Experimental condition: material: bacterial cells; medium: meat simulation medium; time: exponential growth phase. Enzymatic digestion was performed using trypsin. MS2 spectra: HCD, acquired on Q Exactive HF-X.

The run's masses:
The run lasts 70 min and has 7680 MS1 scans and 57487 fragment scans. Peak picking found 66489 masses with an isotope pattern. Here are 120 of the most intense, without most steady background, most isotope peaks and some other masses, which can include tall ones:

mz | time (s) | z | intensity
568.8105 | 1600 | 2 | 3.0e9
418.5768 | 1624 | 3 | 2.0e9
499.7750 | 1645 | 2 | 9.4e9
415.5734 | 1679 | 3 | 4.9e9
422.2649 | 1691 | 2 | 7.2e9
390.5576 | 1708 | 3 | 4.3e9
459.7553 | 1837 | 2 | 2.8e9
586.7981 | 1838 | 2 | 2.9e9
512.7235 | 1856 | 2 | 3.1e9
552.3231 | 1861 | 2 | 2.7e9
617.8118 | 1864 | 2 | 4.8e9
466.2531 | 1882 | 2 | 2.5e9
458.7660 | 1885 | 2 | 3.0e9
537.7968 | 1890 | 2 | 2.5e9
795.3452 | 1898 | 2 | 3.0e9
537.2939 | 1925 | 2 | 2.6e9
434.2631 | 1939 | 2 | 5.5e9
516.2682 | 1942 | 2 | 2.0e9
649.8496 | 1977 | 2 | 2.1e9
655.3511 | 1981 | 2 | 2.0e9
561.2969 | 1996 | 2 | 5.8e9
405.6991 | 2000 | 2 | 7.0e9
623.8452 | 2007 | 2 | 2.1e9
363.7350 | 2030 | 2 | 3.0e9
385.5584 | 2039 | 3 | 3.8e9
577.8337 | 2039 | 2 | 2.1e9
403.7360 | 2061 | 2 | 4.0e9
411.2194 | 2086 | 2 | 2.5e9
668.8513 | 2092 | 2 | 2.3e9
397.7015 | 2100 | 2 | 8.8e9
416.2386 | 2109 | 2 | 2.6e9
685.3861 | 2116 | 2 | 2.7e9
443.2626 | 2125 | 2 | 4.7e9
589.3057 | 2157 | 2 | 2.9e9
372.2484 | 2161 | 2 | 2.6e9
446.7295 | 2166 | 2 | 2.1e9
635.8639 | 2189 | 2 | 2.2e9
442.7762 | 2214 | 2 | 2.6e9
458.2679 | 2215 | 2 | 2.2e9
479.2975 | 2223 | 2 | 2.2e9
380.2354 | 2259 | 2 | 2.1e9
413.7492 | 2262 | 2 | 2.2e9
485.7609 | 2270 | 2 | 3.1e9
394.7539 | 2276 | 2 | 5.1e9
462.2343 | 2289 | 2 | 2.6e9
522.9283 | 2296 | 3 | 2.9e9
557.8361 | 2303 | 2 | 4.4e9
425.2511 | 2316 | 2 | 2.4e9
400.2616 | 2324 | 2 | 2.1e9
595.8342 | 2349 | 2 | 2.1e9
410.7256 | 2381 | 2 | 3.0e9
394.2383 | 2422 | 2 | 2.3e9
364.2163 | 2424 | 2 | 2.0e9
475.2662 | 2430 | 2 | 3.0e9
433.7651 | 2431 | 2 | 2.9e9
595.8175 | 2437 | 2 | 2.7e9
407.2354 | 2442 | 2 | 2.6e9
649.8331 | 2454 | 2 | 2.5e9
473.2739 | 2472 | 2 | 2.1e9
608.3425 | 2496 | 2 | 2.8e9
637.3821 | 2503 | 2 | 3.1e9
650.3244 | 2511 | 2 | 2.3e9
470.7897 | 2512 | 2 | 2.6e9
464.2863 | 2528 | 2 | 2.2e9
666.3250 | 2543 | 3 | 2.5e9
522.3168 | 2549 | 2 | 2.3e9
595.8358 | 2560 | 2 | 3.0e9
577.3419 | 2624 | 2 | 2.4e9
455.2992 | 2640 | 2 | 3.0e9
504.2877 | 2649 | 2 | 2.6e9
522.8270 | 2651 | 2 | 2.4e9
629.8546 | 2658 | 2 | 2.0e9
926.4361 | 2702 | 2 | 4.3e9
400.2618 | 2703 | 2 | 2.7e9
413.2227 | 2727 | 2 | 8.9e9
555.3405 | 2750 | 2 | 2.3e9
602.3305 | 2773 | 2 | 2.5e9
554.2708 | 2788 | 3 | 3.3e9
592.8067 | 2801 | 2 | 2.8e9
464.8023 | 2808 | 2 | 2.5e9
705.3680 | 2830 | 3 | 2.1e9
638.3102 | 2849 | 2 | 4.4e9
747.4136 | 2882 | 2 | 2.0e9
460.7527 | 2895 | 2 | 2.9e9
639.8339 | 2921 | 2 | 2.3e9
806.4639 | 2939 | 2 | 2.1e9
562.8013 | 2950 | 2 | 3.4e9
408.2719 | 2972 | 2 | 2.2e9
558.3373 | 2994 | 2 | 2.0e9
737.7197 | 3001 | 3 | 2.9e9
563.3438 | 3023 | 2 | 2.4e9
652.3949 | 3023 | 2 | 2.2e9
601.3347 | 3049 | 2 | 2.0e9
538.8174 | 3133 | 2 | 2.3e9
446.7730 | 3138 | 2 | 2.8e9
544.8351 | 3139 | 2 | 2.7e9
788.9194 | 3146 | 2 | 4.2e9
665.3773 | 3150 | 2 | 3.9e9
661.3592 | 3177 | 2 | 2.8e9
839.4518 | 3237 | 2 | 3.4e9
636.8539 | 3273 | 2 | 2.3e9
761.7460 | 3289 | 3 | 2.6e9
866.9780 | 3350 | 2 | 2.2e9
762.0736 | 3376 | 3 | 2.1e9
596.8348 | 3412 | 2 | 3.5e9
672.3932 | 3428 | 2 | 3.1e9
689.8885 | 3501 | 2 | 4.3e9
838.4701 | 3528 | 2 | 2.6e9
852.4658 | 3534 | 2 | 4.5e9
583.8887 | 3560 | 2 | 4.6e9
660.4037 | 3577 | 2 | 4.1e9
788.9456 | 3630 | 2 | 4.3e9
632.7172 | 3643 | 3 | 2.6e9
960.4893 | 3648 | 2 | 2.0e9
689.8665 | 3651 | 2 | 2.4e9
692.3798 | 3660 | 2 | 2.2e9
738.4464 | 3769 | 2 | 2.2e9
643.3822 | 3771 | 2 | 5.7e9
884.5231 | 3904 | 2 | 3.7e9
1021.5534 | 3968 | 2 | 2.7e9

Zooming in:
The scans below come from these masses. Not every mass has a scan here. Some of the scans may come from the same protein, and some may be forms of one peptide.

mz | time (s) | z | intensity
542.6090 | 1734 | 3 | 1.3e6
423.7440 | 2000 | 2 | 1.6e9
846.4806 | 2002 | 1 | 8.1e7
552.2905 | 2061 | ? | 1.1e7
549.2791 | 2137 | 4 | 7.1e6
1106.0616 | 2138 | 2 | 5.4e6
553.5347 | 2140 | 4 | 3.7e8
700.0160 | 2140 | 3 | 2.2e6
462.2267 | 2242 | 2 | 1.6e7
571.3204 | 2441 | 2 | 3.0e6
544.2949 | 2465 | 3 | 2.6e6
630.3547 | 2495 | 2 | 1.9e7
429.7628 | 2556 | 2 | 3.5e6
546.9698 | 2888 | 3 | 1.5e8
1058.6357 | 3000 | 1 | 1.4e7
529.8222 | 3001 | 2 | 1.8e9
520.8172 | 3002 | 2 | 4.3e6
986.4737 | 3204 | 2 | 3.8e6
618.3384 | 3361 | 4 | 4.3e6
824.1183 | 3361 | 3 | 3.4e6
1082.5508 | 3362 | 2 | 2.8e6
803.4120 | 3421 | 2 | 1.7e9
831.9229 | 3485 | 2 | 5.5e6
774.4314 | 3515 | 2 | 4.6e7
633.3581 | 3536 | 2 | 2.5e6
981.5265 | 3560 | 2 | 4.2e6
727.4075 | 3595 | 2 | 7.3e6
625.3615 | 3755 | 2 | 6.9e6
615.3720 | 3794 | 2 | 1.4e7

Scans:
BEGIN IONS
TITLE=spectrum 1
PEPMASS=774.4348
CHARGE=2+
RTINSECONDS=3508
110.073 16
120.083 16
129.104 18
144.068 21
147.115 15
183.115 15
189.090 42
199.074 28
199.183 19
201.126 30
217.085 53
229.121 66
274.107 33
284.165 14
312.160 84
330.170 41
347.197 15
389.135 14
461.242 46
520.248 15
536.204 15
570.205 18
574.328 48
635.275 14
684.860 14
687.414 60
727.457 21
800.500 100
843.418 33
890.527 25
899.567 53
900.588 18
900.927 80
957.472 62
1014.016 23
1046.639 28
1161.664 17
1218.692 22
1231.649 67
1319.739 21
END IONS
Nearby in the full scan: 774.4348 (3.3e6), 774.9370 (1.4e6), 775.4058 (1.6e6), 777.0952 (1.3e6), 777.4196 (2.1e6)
Peptide candidates:
1. IDTGDFVIIINAEK | 99%
Peak labels: 120.083 [imm(F)]; 129.104 [y1-H2O]; 147.115 [y1]; 189.090 [internal-DT-CO]; 199.074 [internal-DT-H2O]; 201.126 [a2]; 217.085 [internal-DT]; 229.121 [b2]; 274.107 [internal-DTG]; 312.160 [b3-H2O]; 330.170 [b3]; 347.197 [y3]; 389.135 [internal-DTGD]; 461.242 [y4]; 574.328 [y5]; 687.414 [y6]; 800.500 [y7]; 899.567 [y8]; 1046.639 [y9]; 1161.664 [y10]; 1218.692 [y11]; 1319.739 [y12]

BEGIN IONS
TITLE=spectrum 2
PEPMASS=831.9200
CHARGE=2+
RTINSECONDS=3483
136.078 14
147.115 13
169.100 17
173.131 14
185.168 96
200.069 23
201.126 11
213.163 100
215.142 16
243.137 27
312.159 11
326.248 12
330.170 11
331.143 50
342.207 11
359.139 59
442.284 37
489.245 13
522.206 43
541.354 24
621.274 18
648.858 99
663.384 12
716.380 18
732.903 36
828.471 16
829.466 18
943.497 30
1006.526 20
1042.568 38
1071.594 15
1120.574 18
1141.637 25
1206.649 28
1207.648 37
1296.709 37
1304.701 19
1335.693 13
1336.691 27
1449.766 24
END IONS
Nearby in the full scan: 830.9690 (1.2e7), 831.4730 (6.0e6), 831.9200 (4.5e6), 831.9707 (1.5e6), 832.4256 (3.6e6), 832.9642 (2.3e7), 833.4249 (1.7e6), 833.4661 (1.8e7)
Peptide candidates:
1. [Carbamidomethyl]-DWYVVDATDVPLGR | 70%
Peak labels: 136.078 [imm(Y)]; 312.159 [internal-DVP]; 331.143 [a2]; 359.139 [b2]; 442.284 [y4]; 522.206 [b3]; 541.354 [y5]; 621.274 [b4]; 828.471 [y8]; 943.497 [y9]; 1042.568 [y10]; 1141.637 [y11]; 1304.701 [y12]

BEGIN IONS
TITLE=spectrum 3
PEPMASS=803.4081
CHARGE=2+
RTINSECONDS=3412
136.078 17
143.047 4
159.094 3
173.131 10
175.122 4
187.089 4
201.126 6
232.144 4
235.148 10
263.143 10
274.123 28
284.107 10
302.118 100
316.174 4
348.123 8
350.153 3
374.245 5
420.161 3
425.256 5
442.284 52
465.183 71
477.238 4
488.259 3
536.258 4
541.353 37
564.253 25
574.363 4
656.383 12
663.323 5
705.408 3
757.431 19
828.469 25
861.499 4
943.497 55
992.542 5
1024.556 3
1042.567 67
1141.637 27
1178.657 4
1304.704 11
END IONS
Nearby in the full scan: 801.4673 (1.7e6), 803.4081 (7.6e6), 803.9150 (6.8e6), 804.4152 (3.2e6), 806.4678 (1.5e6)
Peptide candidates:
1. DWYVVDATDVPLGR | 99%
Peak labels: 136.078 [imm(Y)]; 159.094 [imm(W)]; 175.122 [y1]; 232.144 [y2]; 235.148 [internal-YV-CO]; 263.143 [internal-YV]; 274.123 [a2]; 284.107 [b2-H2O]; 302.118 [b2]; 350.153 [internal-WY]; 425.256 [y4-NH3]; 442.284 [y4]; 465.183 [b3]; 477.238 [internal-YVVD]; 536.258 [a4]; 541.353 [y5]; 564.253 [b4]; 656.383 [y6]; 663.323 [b5]; 757.431 [y7]; 828.469 [y8]; 943.497 [y9]; 1024.556 [y10-H2O]; 1042.567 [y10]; 1141.637 [y11]; 1304.704 [y12]

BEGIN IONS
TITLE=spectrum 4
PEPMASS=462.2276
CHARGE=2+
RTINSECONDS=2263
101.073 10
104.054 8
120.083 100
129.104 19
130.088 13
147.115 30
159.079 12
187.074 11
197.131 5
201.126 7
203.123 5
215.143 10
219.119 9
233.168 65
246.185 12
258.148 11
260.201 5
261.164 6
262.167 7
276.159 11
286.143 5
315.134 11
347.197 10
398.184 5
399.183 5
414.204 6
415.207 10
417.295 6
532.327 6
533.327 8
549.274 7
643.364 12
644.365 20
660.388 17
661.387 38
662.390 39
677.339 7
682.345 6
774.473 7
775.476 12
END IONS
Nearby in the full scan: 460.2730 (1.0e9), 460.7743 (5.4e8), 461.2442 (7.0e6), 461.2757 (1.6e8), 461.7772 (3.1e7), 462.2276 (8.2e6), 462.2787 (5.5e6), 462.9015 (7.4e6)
Peptide candidates:
1. ELMAMAEK as its M+1 isotope | 98%
Peak labels: 104.054 [imm(M)]; 130.088 [y1-NH3]; 147.115 [y1]; 215.143 [a2]; 258.148 [y2-H2O]; 276.159 [y2]; 347.197 [y3]; 549.274 [y5]

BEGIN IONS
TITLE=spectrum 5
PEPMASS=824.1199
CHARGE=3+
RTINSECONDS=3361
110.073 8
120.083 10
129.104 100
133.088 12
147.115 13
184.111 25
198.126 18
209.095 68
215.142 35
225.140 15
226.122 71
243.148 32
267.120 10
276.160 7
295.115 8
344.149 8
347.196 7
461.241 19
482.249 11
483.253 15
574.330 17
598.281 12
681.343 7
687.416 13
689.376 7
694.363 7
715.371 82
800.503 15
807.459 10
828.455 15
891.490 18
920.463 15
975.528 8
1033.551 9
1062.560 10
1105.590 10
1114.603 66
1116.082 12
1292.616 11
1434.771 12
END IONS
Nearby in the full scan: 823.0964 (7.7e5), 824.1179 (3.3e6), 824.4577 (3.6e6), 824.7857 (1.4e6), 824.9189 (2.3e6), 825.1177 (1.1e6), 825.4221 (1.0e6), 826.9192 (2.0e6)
Relative to scan 1, the neutral mass is about 922.48 Da heavier. Recurring here: that scan's y1, y3, y4, y5, y6 and y7.
Peptide candidates:
1. NKPTFTPHIDTGDFVIIINAEK | 90%
Peak labels: 110.073 [imm(H)]; 120.083 [imm(F)]; 129.104 [y1-H2O]; 147.115 [y1]; 225.140 [b2-H2O]; 226.122 [b2-NH3]; 243.148 [b2]; 276.160 [y2]; 347.196 [y3]; 461.241 [y4]; 574.330 [y5]; 681.343 [internal-PTFTPH]; 687.416 [y6]; 689.376 [b6]; 800.503 [y7]; 891.490 [y16++]; 1105.590 [y20-H2O++]; 1114.603 [y20++]; 1434.771 [y13]

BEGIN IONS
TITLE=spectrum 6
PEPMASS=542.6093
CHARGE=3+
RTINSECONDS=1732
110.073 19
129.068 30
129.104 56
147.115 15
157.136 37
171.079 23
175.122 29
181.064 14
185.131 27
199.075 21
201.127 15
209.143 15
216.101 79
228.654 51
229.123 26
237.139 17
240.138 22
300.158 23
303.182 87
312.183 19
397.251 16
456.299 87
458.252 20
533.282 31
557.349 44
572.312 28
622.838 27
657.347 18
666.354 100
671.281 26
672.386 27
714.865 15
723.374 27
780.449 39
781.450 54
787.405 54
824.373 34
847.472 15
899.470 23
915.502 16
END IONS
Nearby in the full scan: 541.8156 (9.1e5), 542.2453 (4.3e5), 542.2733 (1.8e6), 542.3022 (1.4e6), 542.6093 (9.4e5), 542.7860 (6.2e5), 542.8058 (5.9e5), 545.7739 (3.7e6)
Peptide candidates: none found

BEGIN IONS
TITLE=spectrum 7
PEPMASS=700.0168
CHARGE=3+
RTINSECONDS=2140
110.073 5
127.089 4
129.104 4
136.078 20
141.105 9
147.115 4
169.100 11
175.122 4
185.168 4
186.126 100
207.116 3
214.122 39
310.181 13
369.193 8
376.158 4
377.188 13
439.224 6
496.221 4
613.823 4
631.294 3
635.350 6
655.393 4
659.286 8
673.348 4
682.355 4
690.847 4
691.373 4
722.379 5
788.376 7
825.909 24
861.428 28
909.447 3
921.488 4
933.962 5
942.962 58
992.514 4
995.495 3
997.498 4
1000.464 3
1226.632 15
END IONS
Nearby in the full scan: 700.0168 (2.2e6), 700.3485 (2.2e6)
Peptide candidates:
1. NVYAGTEHPHAAQSPVEYK | 99%
Peak labels: 110.073 [imm(H)]; 129.104 [y1-H2O]; 136.078 [imm(Y)]; 147.115 [y1]; 186.126 [a2]; 214.122 [b2]; 310.181 [y2]; 377.188 [b3]; 439.224 [y3]; 613.823 [y11++]; 635.350 [y5]; 673.348 [y12-H2O++]; 682.355 [y12++]; 722.379 [y6]; 825.909 [y15++]; 861.428 [y16++]; 921.488 [y8]; 933.962 [y17-H2O++]; 942.962 [y17++]; 992.514 [y9]; 1226.632 [y11]

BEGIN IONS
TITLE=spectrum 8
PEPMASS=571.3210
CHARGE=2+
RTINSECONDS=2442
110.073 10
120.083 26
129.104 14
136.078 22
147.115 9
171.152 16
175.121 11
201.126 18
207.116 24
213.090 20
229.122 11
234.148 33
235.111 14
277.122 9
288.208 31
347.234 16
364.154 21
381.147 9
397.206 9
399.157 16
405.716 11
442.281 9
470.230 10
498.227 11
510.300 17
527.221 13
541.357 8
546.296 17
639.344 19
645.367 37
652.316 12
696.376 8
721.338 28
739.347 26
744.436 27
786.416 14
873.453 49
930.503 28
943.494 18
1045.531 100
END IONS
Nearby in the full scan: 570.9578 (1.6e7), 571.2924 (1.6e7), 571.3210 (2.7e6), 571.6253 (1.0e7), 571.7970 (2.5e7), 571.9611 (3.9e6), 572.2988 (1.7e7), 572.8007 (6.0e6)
Compared with scan 3, the neutral mass is about 464.17 Da lighter. The peaks in common include that scan's y1, y4 and y9.
Peptide candidates:
1. VVDATDVPLGR | 55%
Peak labels: 171.152 [a2]; 175.121 [y1]; 442.281 [y4]; 639.344 [y6-NH3]; 943.494 [y9]

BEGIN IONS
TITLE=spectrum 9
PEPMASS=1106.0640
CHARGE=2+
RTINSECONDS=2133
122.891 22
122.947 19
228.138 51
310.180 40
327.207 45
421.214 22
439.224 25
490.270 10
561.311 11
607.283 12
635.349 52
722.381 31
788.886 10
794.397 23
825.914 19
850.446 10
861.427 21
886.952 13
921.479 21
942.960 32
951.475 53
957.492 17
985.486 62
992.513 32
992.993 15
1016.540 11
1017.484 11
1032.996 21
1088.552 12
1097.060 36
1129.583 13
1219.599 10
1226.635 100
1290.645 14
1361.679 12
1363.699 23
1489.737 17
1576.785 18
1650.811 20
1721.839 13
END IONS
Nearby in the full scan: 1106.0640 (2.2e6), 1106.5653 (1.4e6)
Compared with scan 7, the neutral mass is about 113.08 Da heavier. The two peak together, so the shorter may have broken off the longer in the ion source. The peaks in common include that scan's y5, y6, y8, y9, y11, y15++, y16++ and y17++. Shifted by that mass: that scan's b2 to 327.207 (b3 here), b3 to 490.270 (b4 here).
Peptide candidates:
1. LNVYAGTEHPHAAQSPVEYK | 99%
Peak labels: 228.138 [b2]; 310.180 [y2]; 327.207 [b3]; 421.214 [y3-H2O]; 439.224 [y3]; 490.270 [b4]; 561.311 [b5]; 635.349 [y5]; 722.381 [y6]; 788.886 [b15++]; 825.914 [y15++]; 850.446 [y7]; 861.427 [y16++]; 886.952 [b17++]; 921.479 [y8]; 942.960 [y17++]; 951.475 [b18++]; 957.492 [a9]; 985.486 [b9]; 992.513 [y9]; 1097.060 [prec-H2O++]; 1129.583 [y10]; 1219.599 [b11]; 1226.635 [y11]; 1290.645 [b12]; 1361.679 [b13]; 1363.699 [y12]; 1489.737 [b14]; 1576.785 [b15]; 1650.811 [y15]; 1721.839 [y16]

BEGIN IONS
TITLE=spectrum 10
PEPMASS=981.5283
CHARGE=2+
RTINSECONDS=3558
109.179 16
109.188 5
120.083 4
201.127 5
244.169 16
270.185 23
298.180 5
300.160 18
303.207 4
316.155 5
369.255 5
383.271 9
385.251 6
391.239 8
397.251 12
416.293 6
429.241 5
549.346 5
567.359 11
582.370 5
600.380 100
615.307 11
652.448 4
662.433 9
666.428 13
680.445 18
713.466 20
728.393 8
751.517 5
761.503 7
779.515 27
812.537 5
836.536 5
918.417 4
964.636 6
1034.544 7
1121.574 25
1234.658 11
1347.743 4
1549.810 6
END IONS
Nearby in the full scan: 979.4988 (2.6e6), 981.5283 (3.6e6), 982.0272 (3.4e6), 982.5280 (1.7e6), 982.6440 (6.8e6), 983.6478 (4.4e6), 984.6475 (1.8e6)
Peptide candidates:
1. IADISDLISSNQSNLFPK | 90%
Peak labels: 120.083 [imm(F)]; 244.169 [y2]; 300.160 [b3]; 316.155 [internal-DIS]; 391.239 [y3]; 429.241 [internal-ISDL]; 615.307 [b6]; 728.393 [b7]; 1034.544 [y9]; 1121.574 [y10]; 1234.658 [y11]; 1347.743 [y12]; 1549.810 [y14]

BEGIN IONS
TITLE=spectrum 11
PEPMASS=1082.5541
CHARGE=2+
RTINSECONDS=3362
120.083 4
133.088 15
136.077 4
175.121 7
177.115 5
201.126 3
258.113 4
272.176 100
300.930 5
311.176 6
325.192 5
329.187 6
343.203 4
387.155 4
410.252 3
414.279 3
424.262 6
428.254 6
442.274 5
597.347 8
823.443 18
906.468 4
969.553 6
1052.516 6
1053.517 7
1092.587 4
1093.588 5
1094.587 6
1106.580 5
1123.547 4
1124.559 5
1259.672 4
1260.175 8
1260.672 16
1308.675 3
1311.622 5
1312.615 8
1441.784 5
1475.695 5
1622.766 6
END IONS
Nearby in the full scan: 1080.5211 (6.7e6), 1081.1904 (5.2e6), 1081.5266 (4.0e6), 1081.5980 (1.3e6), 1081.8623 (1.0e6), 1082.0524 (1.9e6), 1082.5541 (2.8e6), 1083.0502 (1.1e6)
Peptide candidates:
1. IAGTVVFYGMAGGDPEPIDPR as its M+2 isotope | 90%
Peak labels: 120.083 [imm(F)]; 136.077 [imm(Y)]; 175.121 [y1]; 201.126 [internal-TV]; 272.176 [y2]; 325.192 [b4-H2O]; 329.187 [internal-AGTV]; 343.203 [b4]; 414.279 [a5]; 424.262 [b5-H2O]; 442.274 [b5]; 597.347 [y5]; 823.443 [y7]; 1052.516 [y10]; 1053.517 [y10 isotope]; 1123.547 [y11]; 1124.559 [y11 isotope]; 1311.622 [y13]; 1312.615 [y13 isotope]

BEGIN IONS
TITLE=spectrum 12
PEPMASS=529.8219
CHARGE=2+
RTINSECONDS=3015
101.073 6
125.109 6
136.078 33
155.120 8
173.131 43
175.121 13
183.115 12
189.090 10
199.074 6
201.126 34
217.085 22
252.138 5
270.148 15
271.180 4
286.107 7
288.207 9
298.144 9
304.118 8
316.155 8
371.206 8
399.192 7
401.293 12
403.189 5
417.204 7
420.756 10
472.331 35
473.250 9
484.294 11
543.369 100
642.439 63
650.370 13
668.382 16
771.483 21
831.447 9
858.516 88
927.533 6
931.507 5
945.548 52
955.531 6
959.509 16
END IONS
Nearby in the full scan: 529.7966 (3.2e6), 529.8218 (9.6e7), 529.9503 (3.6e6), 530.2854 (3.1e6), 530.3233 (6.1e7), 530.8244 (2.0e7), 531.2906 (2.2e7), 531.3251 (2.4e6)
Peptide candidates:
1. LSSEVAAILR | 99%
Peak labels: 173.131 [a2]; 175.121 [y1]; 183.115 [b2-H2O]; 189.090 [internal-SE-CO]; 199.074 [internal-SE-H2O]; 201.126 [b2]; 217.085 [internal-SE]; 270.148 [b3-H2O]; 271.180 [y2-NH3]; 286.107 [internal-SSE-H2O]; 288.207 [y2]; 298.144 [internal-SEV-H2O]; 304.118 [internal-SSE]; 316.155 [internal-SEV]; 399.192 [b4-H2O]; 401.293 [y3]; 403.189 [internal-SSEV]; 417.204 [b4]; 420.756 [y8-H2O++]; 472.331 [y4]; 543.369 [y5]; 642.439 [y6]; 771.483 [y7]; 858.516 [y8]; 927.533 [y9-H2O]; 945.548 [y9]

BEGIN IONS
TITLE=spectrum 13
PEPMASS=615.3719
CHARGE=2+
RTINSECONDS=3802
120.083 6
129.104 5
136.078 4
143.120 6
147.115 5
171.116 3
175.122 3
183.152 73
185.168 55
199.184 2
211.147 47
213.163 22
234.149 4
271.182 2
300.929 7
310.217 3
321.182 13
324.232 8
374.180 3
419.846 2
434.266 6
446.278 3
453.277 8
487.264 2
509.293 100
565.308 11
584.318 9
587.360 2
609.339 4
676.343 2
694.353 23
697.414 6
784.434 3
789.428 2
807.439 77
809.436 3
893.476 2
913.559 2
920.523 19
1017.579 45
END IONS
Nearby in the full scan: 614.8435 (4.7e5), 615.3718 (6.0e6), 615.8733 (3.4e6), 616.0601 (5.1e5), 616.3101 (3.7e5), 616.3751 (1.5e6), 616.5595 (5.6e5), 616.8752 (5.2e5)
Peptide candidates:
1. VLPIIEMISSK | 99%
Peak labels: 129.104 [y1-H2O]; 147.115 [y1]; 183.152 [internal-LP-CO]; 185.168 [a2]; 211.147 [internal-LP]; 213.163 [b2]; 234.149 [y2]; 310.217 [b3]; 321.182 [y3]; 324.232 [internal-LPI]; 374.180 [internal-IEM]; 434.266 [y4]; 453.277 [internal-PIIE]; 487.264 [internal-IIEM]; 509.293 [y9++]; 565.308 [y5]; 584.318 [internal-PIIEM]; 676.343 [y6-H2O]; 694.353 [y6]; 789.428 [y7-H2O]; 807.439 [y7]; 920.523 [y8]; 1017.579 [y9]

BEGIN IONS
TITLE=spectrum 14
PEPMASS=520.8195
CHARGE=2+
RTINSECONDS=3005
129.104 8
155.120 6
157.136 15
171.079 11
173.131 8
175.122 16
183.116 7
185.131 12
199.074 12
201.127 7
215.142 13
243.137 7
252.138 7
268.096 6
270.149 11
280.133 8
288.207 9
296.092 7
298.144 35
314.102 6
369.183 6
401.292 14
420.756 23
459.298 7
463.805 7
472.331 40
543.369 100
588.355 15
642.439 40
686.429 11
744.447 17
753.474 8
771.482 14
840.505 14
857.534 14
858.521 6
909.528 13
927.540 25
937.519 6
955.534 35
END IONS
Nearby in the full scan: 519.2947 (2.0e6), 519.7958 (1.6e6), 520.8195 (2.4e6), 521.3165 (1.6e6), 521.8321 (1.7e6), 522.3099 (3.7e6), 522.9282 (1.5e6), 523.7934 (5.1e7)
Relative to scan 12, the neutral mass is about 18.00 Da lighter. Shared peaks include scan 12's b2, y1, y2, y3, y4, y5, y6 and y7. Moved by the same mass: that scan's y8 to 840.505, y9 to 927.540.
Peptide candidates:
1. LSS[Dehydrated]EVAAILR | 85%
Peak labels: 157.136 [internal-AI-CO]; 171.079 [internal-S[Dehydrated]E-CO]; 173.131 [a2]; 175.122 [y1]; 183.116 [b2-H2O]; 185.131 [internal-AI]; 199.074 [internal-S[Dehydrated]E]; 201.127 [b2]; 252.138 [b3-H2O]; 270.149 [b3]; 280.133 [internal-S[Dehydrated]EV-H2O]; 288.207 [y2]; 298.144 [internal-S[Dehydrated]EV]; 369.183 [internal-S[Dehydrated]EVA]; 401.292 [y3]; 420.756 [y8++]; 472.331 [y4]; 543.369 [y5]; 642.439 [y6]; 753.474 [y7-H2O]; 771.482 [y7]; 840.505 [y8]; 909.528 [y9-H2O]; 927.540 [y9]

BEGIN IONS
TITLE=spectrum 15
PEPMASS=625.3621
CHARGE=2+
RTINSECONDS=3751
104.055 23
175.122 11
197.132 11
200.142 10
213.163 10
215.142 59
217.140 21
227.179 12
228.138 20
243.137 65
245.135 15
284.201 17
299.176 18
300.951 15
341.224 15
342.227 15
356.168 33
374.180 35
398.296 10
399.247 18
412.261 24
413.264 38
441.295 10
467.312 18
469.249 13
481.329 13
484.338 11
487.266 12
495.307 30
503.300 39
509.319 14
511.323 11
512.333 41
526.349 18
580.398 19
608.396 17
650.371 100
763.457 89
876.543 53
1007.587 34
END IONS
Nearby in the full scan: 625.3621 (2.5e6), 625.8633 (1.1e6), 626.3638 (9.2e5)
Peptide candidates:
1. ELMLLFSQLR | 99%
Peak labels: 104.055 [imm(M)]; 175.122 [y1]; 215.142 [a2]; 217.140 [internal-LM-CO]; 227.179 [internal-LL]; 243.137 [b2]; 245.135 [internal-LM]; 356.168 [b3-H2O]; 374.180 [b3]; 487.266 [b4]; 503.300 [y4]; 650.371 [y5]; 763.457 [y6]; 876.543 [y7]; 1007.587 [y8]

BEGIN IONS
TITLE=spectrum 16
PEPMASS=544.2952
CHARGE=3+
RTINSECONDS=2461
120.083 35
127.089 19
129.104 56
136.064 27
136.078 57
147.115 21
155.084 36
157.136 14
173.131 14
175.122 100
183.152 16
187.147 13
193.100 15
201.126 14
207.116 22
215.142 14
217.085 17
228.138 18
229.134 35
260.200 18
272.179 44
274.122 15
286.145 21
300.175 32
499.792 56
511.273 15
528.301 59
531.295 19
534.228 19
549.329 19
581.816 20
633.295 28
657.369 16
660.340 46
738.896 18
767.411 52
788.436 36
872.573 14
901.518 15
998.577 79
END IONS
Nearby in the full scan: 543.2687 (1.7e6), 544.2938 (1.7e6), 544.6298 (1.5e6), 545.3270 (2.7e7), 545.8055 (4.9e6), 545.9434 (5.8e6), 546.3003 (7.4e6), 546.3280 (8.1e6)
Peptide candidates:
1. PGYSEVPLKEELNR | 99%
Peak labels: 127.089 [a2]; 136.078 [imm(Y)]; 155.084 [b2]; 175.122 [y1]; 217.085 [internal-SE]; 228.138 [internal-LN]; 499.792 [y8++]; 531.295 [y4]; 534.228 [b5]; 549.329 [y9++]; 633.295 [b6]; 657.369 [y11++]; 660.340 [y5]; 738.896 [y12++]; 767.411 [y13++]; 788.436 [y6]; 901.518 [y7]; 998.577 [y8]

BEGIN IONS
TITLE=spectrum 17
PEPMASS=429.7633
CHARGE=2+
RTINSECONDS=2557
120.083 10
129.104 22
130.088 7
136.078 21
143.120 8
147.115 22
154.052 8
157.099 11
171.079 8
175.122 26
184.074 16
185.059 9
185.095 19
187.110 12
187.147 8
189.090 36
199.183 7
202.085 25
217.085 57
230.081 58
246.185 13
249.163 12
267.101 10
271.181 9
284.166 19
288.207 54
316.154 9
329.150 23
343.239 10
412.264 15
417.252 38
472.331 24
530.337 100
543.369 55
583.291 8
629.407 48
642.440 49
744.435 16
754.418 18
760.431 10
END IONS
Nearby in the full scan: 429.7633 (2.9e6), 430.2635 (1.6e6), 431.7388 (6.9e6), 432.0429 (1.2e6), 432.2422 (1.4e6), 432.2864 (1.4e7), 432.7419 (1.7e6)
Relative to scan 12, the neutral mass is about 200.12 Da lighter. Recurring here: scan 12's y1, y2, y4, y5 and y6. Moved by the same mass: that scan's b4 to 217.085 (b2 here).
Peptide candidates:
1. SEVAAILR | 99%
Peak labels: 175.122 [y1]; 189.090 [a2]; 217.085 [b2]; 271.181 [y2-NH3]; 288.207 [y2]; 316.154 [b3]; 472.331 [y4]; 543.369 [y5]; 642.440 [y6]

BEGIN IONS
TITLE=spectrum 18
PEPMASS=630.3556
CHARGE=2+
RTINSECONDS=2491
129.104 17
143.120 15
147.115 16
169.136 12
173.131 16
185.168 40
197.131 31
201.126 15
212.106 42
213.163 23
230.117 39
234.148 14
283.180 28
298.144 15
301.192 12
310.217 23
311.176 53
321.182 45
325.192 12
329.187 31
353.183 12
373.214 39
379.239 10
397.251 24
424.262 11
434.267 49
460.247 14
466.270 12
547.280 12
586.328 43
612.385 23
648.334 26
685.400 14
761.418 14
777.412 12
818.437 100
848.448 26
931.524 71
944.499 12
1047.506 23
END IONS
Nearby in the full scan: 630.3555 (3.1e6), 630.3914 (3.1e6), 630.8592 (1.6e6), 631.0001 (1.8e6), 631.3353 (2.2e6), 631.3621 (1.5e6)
Peptide candidates:
1. GATVIGLTSSPEK | 99%
Peak labels: 129.104 [y1-H2O]; 147.115 [y1]; 173.131 [internal-TV-CO]; 185.168 [internal-VI-CO]; 201.126 [internal-TV]; 212.106 [b3-H2O]; 213.163 [internal-VI]; 230.117 [b3]; 301.192 [a4]; 311.176 [b4-H2O]; 329.187 [b4]; 373.214 [y3]; 424.262 [b5-H2O]; 460.247 [y4]; 466.270 [y9++]; 547.280 [y5]; 612.385 [b7]; 648.334 [y6]; 761.418 [y7]; 818.437 [y8]; 931.524 [y9]

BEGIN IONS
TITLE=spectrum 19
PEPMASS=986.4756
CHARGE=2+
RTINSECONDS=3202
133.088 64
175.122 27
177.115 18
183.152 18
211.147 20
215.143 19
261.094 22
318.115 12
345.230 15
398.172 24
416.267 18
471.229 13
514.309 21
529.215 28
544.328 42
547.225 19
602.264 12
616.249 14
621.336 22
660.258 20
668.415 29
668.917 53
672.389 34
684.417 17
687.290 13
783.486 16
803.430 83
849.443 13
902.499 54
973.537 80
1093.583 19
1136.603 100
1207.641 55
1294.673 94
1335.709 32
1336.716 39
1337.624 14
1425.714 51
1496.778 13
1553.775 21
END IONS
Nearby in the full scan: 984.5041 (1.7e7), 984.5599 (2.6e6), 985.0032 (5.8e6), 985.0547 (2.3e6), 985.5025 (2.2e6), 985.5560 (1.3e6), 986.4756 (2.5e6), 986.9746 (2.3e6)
Peptide candidates:
1. MEGTGAMSAYAVMQGAAAVR | 99%
Peak labels: 175.122 [y1]; 261.094 [b2]; 318.115 [b3]; 345.230 [y3]; 416.267 [y4]; 529.215 [b6-H2O]; 544.328 [y6]; 547.225 [b6]; 660.258 [b7-H2O]; 672.389 [y7]; 803.430 [y8]; 902.499 [y9]; 973.537 [y10]; 1136.603 [y11]; 1207.641 [y12]; 1294.673 [y13]; 1425.714 [y14]; 1553.775 [y16]

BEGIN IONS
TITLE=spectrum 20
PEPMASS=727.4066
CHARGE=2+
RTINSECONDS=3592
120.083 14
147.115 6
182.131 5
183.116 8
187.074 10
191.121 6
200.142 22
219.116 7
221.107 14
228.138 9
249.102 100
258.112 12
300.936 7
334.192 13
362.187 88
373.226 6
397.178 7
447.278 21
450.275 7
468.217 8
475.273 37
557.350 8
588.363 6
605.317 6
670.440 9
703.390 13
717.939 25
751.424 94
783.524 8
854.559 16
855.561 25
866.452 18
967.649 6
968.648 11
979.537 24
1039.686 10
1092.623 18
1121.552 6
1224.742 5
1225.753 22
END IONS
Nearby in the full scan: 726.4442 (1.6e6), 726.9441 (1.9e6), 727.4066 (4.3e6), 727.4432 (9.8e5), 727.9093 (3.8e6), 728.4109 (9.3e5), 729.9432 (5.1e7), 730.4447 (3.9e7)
Peptide candidates:
1. [Gln->pyro-Glu]-QHIILDPGFGFVK | 99%
Peak labels: 120.083 [imm(F)]; 147.115 [y1]; 221.107 [a2]; 249.102 [b2]; 334.192 [a3]; 362.187 [b3]; 447.278 [a4]; 450.275 [y4]; 475.273 [b4]; 588.363 [b5]; 605.317 [internal-PGFGFV]; 703.390 [b6]; 751.424 [y7]; 866.452 [y8]; 979.537 [y9]; 1092.623 [y10]
Probable second peptide in the scan: QVGEAIAILALTPR, 2+, precursor 726.44. Ions: 228.138 [b2]; 373.226 [y3]; 557.350 [y5]; 783.524 [y7]; 854.559 [y8]; 967.649 [y9]; 1224.742 [y12]

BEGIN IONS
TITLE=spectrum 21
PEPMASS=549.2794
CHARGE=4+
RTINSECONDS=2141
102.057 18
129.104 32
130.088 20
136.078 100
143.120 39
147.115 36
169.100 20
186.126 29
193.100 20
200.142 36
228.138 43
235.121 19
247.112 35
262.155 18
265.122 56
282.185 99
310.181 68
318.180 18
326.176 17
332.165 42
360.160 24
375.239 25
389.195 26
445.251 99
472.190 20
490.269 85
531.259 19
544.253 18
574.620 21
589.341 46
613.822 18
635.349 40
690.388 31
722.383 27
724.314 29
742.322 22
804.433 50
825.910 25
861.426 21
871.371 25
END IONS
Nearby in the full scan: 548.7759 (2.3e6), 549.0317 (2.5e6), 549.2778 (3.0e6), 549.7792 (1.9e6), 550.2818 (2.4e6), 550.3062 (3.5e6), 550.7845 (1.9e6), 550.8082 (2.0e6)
Peptide candidates: none found

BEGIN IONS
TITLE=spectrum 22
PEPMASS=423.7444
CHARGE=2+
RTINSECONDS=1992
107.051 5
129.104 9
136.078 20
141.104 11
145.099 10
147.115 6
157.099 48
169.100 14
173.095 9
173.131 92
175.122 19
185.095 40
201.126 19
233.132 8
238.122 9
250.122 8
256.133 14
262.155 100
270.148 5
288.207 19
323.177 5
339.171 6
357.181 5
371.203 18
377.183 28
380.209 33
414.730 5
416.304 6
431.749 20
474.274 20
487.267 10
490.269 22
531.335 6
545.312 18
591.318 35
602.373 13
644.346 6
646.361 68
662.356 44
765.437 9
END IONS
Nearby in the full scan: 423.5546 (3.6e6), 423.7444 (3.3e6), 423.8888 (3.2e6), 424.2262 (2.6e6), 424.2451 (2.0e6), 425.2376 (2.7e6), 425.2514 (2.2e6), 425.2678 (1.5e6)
Peptide candidates:
1. SITAGELR | 99%
Peak labels: 173.131 [a2]; 175.122 [y1]; 201.126 [b2]; 288.207 [y2]; 474.274 [y4]; 545.312 [y5]; 646.361 [y6]

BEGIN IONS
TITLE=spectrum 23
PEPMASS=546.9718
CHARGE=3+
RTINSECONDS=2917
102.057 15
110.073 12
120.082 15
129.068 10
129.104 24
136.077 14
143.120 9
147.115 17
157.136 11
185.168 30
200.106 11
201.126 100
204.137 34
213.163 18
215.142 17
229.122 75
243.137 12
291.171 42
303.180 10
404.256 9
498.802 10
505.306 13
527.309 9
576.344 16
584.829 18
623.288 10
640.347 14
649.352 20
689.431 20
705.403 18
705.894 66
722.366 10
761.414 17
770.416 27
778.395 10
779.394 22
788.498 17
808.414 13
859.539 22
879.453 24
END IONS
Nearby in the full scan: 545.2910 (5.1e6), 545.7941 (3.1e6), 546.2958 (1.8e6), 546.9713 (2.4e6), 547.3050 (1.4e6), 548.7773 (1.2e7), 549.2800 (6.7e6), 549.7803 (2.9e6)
Peptide candidates: no peptide assigned

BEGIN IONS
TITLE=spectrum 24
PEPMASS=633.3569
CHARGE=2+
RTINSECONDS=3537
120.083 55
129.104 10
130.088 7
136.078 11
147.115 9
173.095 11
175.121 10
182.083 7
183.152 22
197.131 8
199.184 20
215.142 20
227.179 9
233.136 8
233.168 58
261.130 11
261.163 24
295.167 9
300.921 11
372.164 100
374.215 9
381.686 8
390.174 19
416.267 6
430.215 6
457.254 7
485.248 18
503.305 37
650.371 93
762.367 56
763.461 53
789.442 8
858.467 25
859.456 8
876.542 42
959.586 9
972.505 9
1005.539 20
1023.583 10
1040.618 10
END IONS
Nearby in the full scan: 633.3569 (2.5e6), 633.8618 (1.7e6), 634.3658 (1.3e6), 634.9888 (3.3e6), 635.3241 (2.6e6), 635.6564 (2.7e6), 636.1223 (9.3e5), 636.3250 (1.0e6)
Against scan 15, the neutral mass is about 15.99 Da heavier. Shared peaks include scan 15's y1, y4, y5, y6 and y7. Shifted by that mass: that scan's b3 to 390.174, y8 to 1023.583.
Peptide candidates:
1. ELM[Oxidation]LLFSQLR | 99%
Peak labels: 120.083 [imm(F)]; 175.121 [y1]; 199.184 [internal-LL-CO]; 215.142 [a2]; 227.179 [internal-LL]; 233.136 [internal-LM[Oxidation]-CO]; 233.168 [internal-LF-CO]; 261.130 [internal-LM[Oxidation]]; 261.163 [internal-LF]; 372.164 [b3-H2O]; 374.215 [internal-LM[Oxidation]L]; 390.174 [b3]; 416.267 [y3]; 485.248 [b4-H2O]; 503.305 [y4]; 650.371 [y5]; 763.461 [y6]; 876.542 [y7]; 959.586 [y8-CH4SO]; 1023.583 [y8]

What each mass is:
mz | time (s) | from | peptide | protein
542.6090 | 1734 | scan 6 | unknown | -
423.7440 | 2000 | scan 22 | SITAGELR | rplM
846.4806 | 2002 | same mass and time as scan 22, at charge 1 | SITAGELR | rplM
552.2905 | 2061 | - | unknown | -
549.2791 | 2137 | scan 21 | unknown | -
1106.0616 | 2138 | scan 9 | LNVYAGTEHPHAAQSPVEYK | rplM
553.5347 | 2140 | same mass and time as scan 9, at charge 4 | LNVYAGTEHPHAAQSPVEYK | rplM
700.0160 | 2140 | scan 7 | NVYAGTEHPHAAQSPVEYK | rplM
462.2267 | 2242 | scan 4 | ELMAMAEK as its M+1 isotope | Putative motility gene repressor MogR (A0A1D2LUA1)
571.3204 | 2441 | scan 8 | VVDATDVPLGR (uncertain) | rplM, if the peptide is right
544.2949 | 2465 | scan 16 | PGYSEVPLKEELNR | folP
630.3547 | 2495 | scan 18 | GATVIGLTSSPEK | Quinone oxidoreductase (A0A1D2L2M9)
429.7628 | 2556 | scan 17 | SEVAAILR | rplM
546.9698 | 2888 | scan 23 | unknown | -
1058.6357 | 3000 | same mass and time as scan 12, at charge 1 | LSSEVAAILR | rplM
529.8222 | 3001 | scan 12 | LSSEVAAILR | rplM
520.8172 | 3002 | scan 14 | LSS[Dehydrated]EVAAILR | rplM
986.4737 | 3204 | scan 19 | MEGTGAMSAYAVMQGAAAVR | folP
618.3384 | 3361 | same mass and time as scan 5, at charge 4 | NKPTFTPHIDTGDFVIIINAEK | rplM
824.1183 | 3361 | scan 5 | NKPTFTPHIDTGDFVIIINAEK | rplM
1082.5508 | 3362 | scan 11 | IAGTVVFYGMAGGDPEPIDPR as its M+2 isotope | Quinone oxidoreductase (A0A1D2L2M9)
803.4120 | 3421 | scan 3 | DWYVVDATDVPLGR | rplM
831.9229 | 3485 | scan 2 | [Carbamidomethyl]-DWYVVDATDVPLGR (uncertain) | rplM, if the peptide is right
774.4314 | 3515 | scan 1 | IDTGDFVIIINAEK | rplM
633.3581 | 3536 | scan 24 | ELM[Oxidation]LLFSQLR | Putative motility gene repressor MogR (A0A1D2LUA1)
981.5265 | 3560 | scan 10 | IADISDLISSNQSNLFPK | Putative motility gene repressor MogR (A0A1D2LUA1)
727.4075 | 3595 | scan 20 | [Gln->pyro-Glu]-QHIILDPGFGFVK | folP
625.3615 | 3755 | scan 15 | ELMLLFSQLR | Putative motility gene repressor MogR (A0A1D2LUA1)
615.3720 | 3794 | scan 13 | VLPIIEMISSK | folP

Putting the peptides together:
- Scans 1, 3, 5, 7, 9, 12, 14, 17 and 22: 8 peptides of Large ribosomal subunit protein uL13 (rplM, A0A1D2KUI6). These scans cover residues 15-38, 41-62, 87-94 and 123-142 of its 145 residues. Scans 2 and 8 may belong here too.
- Scans 4, 10, 15 and 24: 3 peptides of Putative motility gene repressor MogR (BTBSAS_40082, A0A1D2LUA1). These scans cover residues 5-14, 27-34 and 94-111 of its 303 residues.
- Scans 11 and 18: 2 peptides of Quinone oxidoreductase (BTBSAS_160049, A0A1D2L2M9). These scans cover residues 165-177 and 229-249 of its 322 residues.
- Scans 13, 16, 19 and 20: 4 peptides of Dihydropteroate synthase (folP, A0A1D2M0A4). These scans cover residues 60-84, 170-182 and 227-246 of its 271 residues.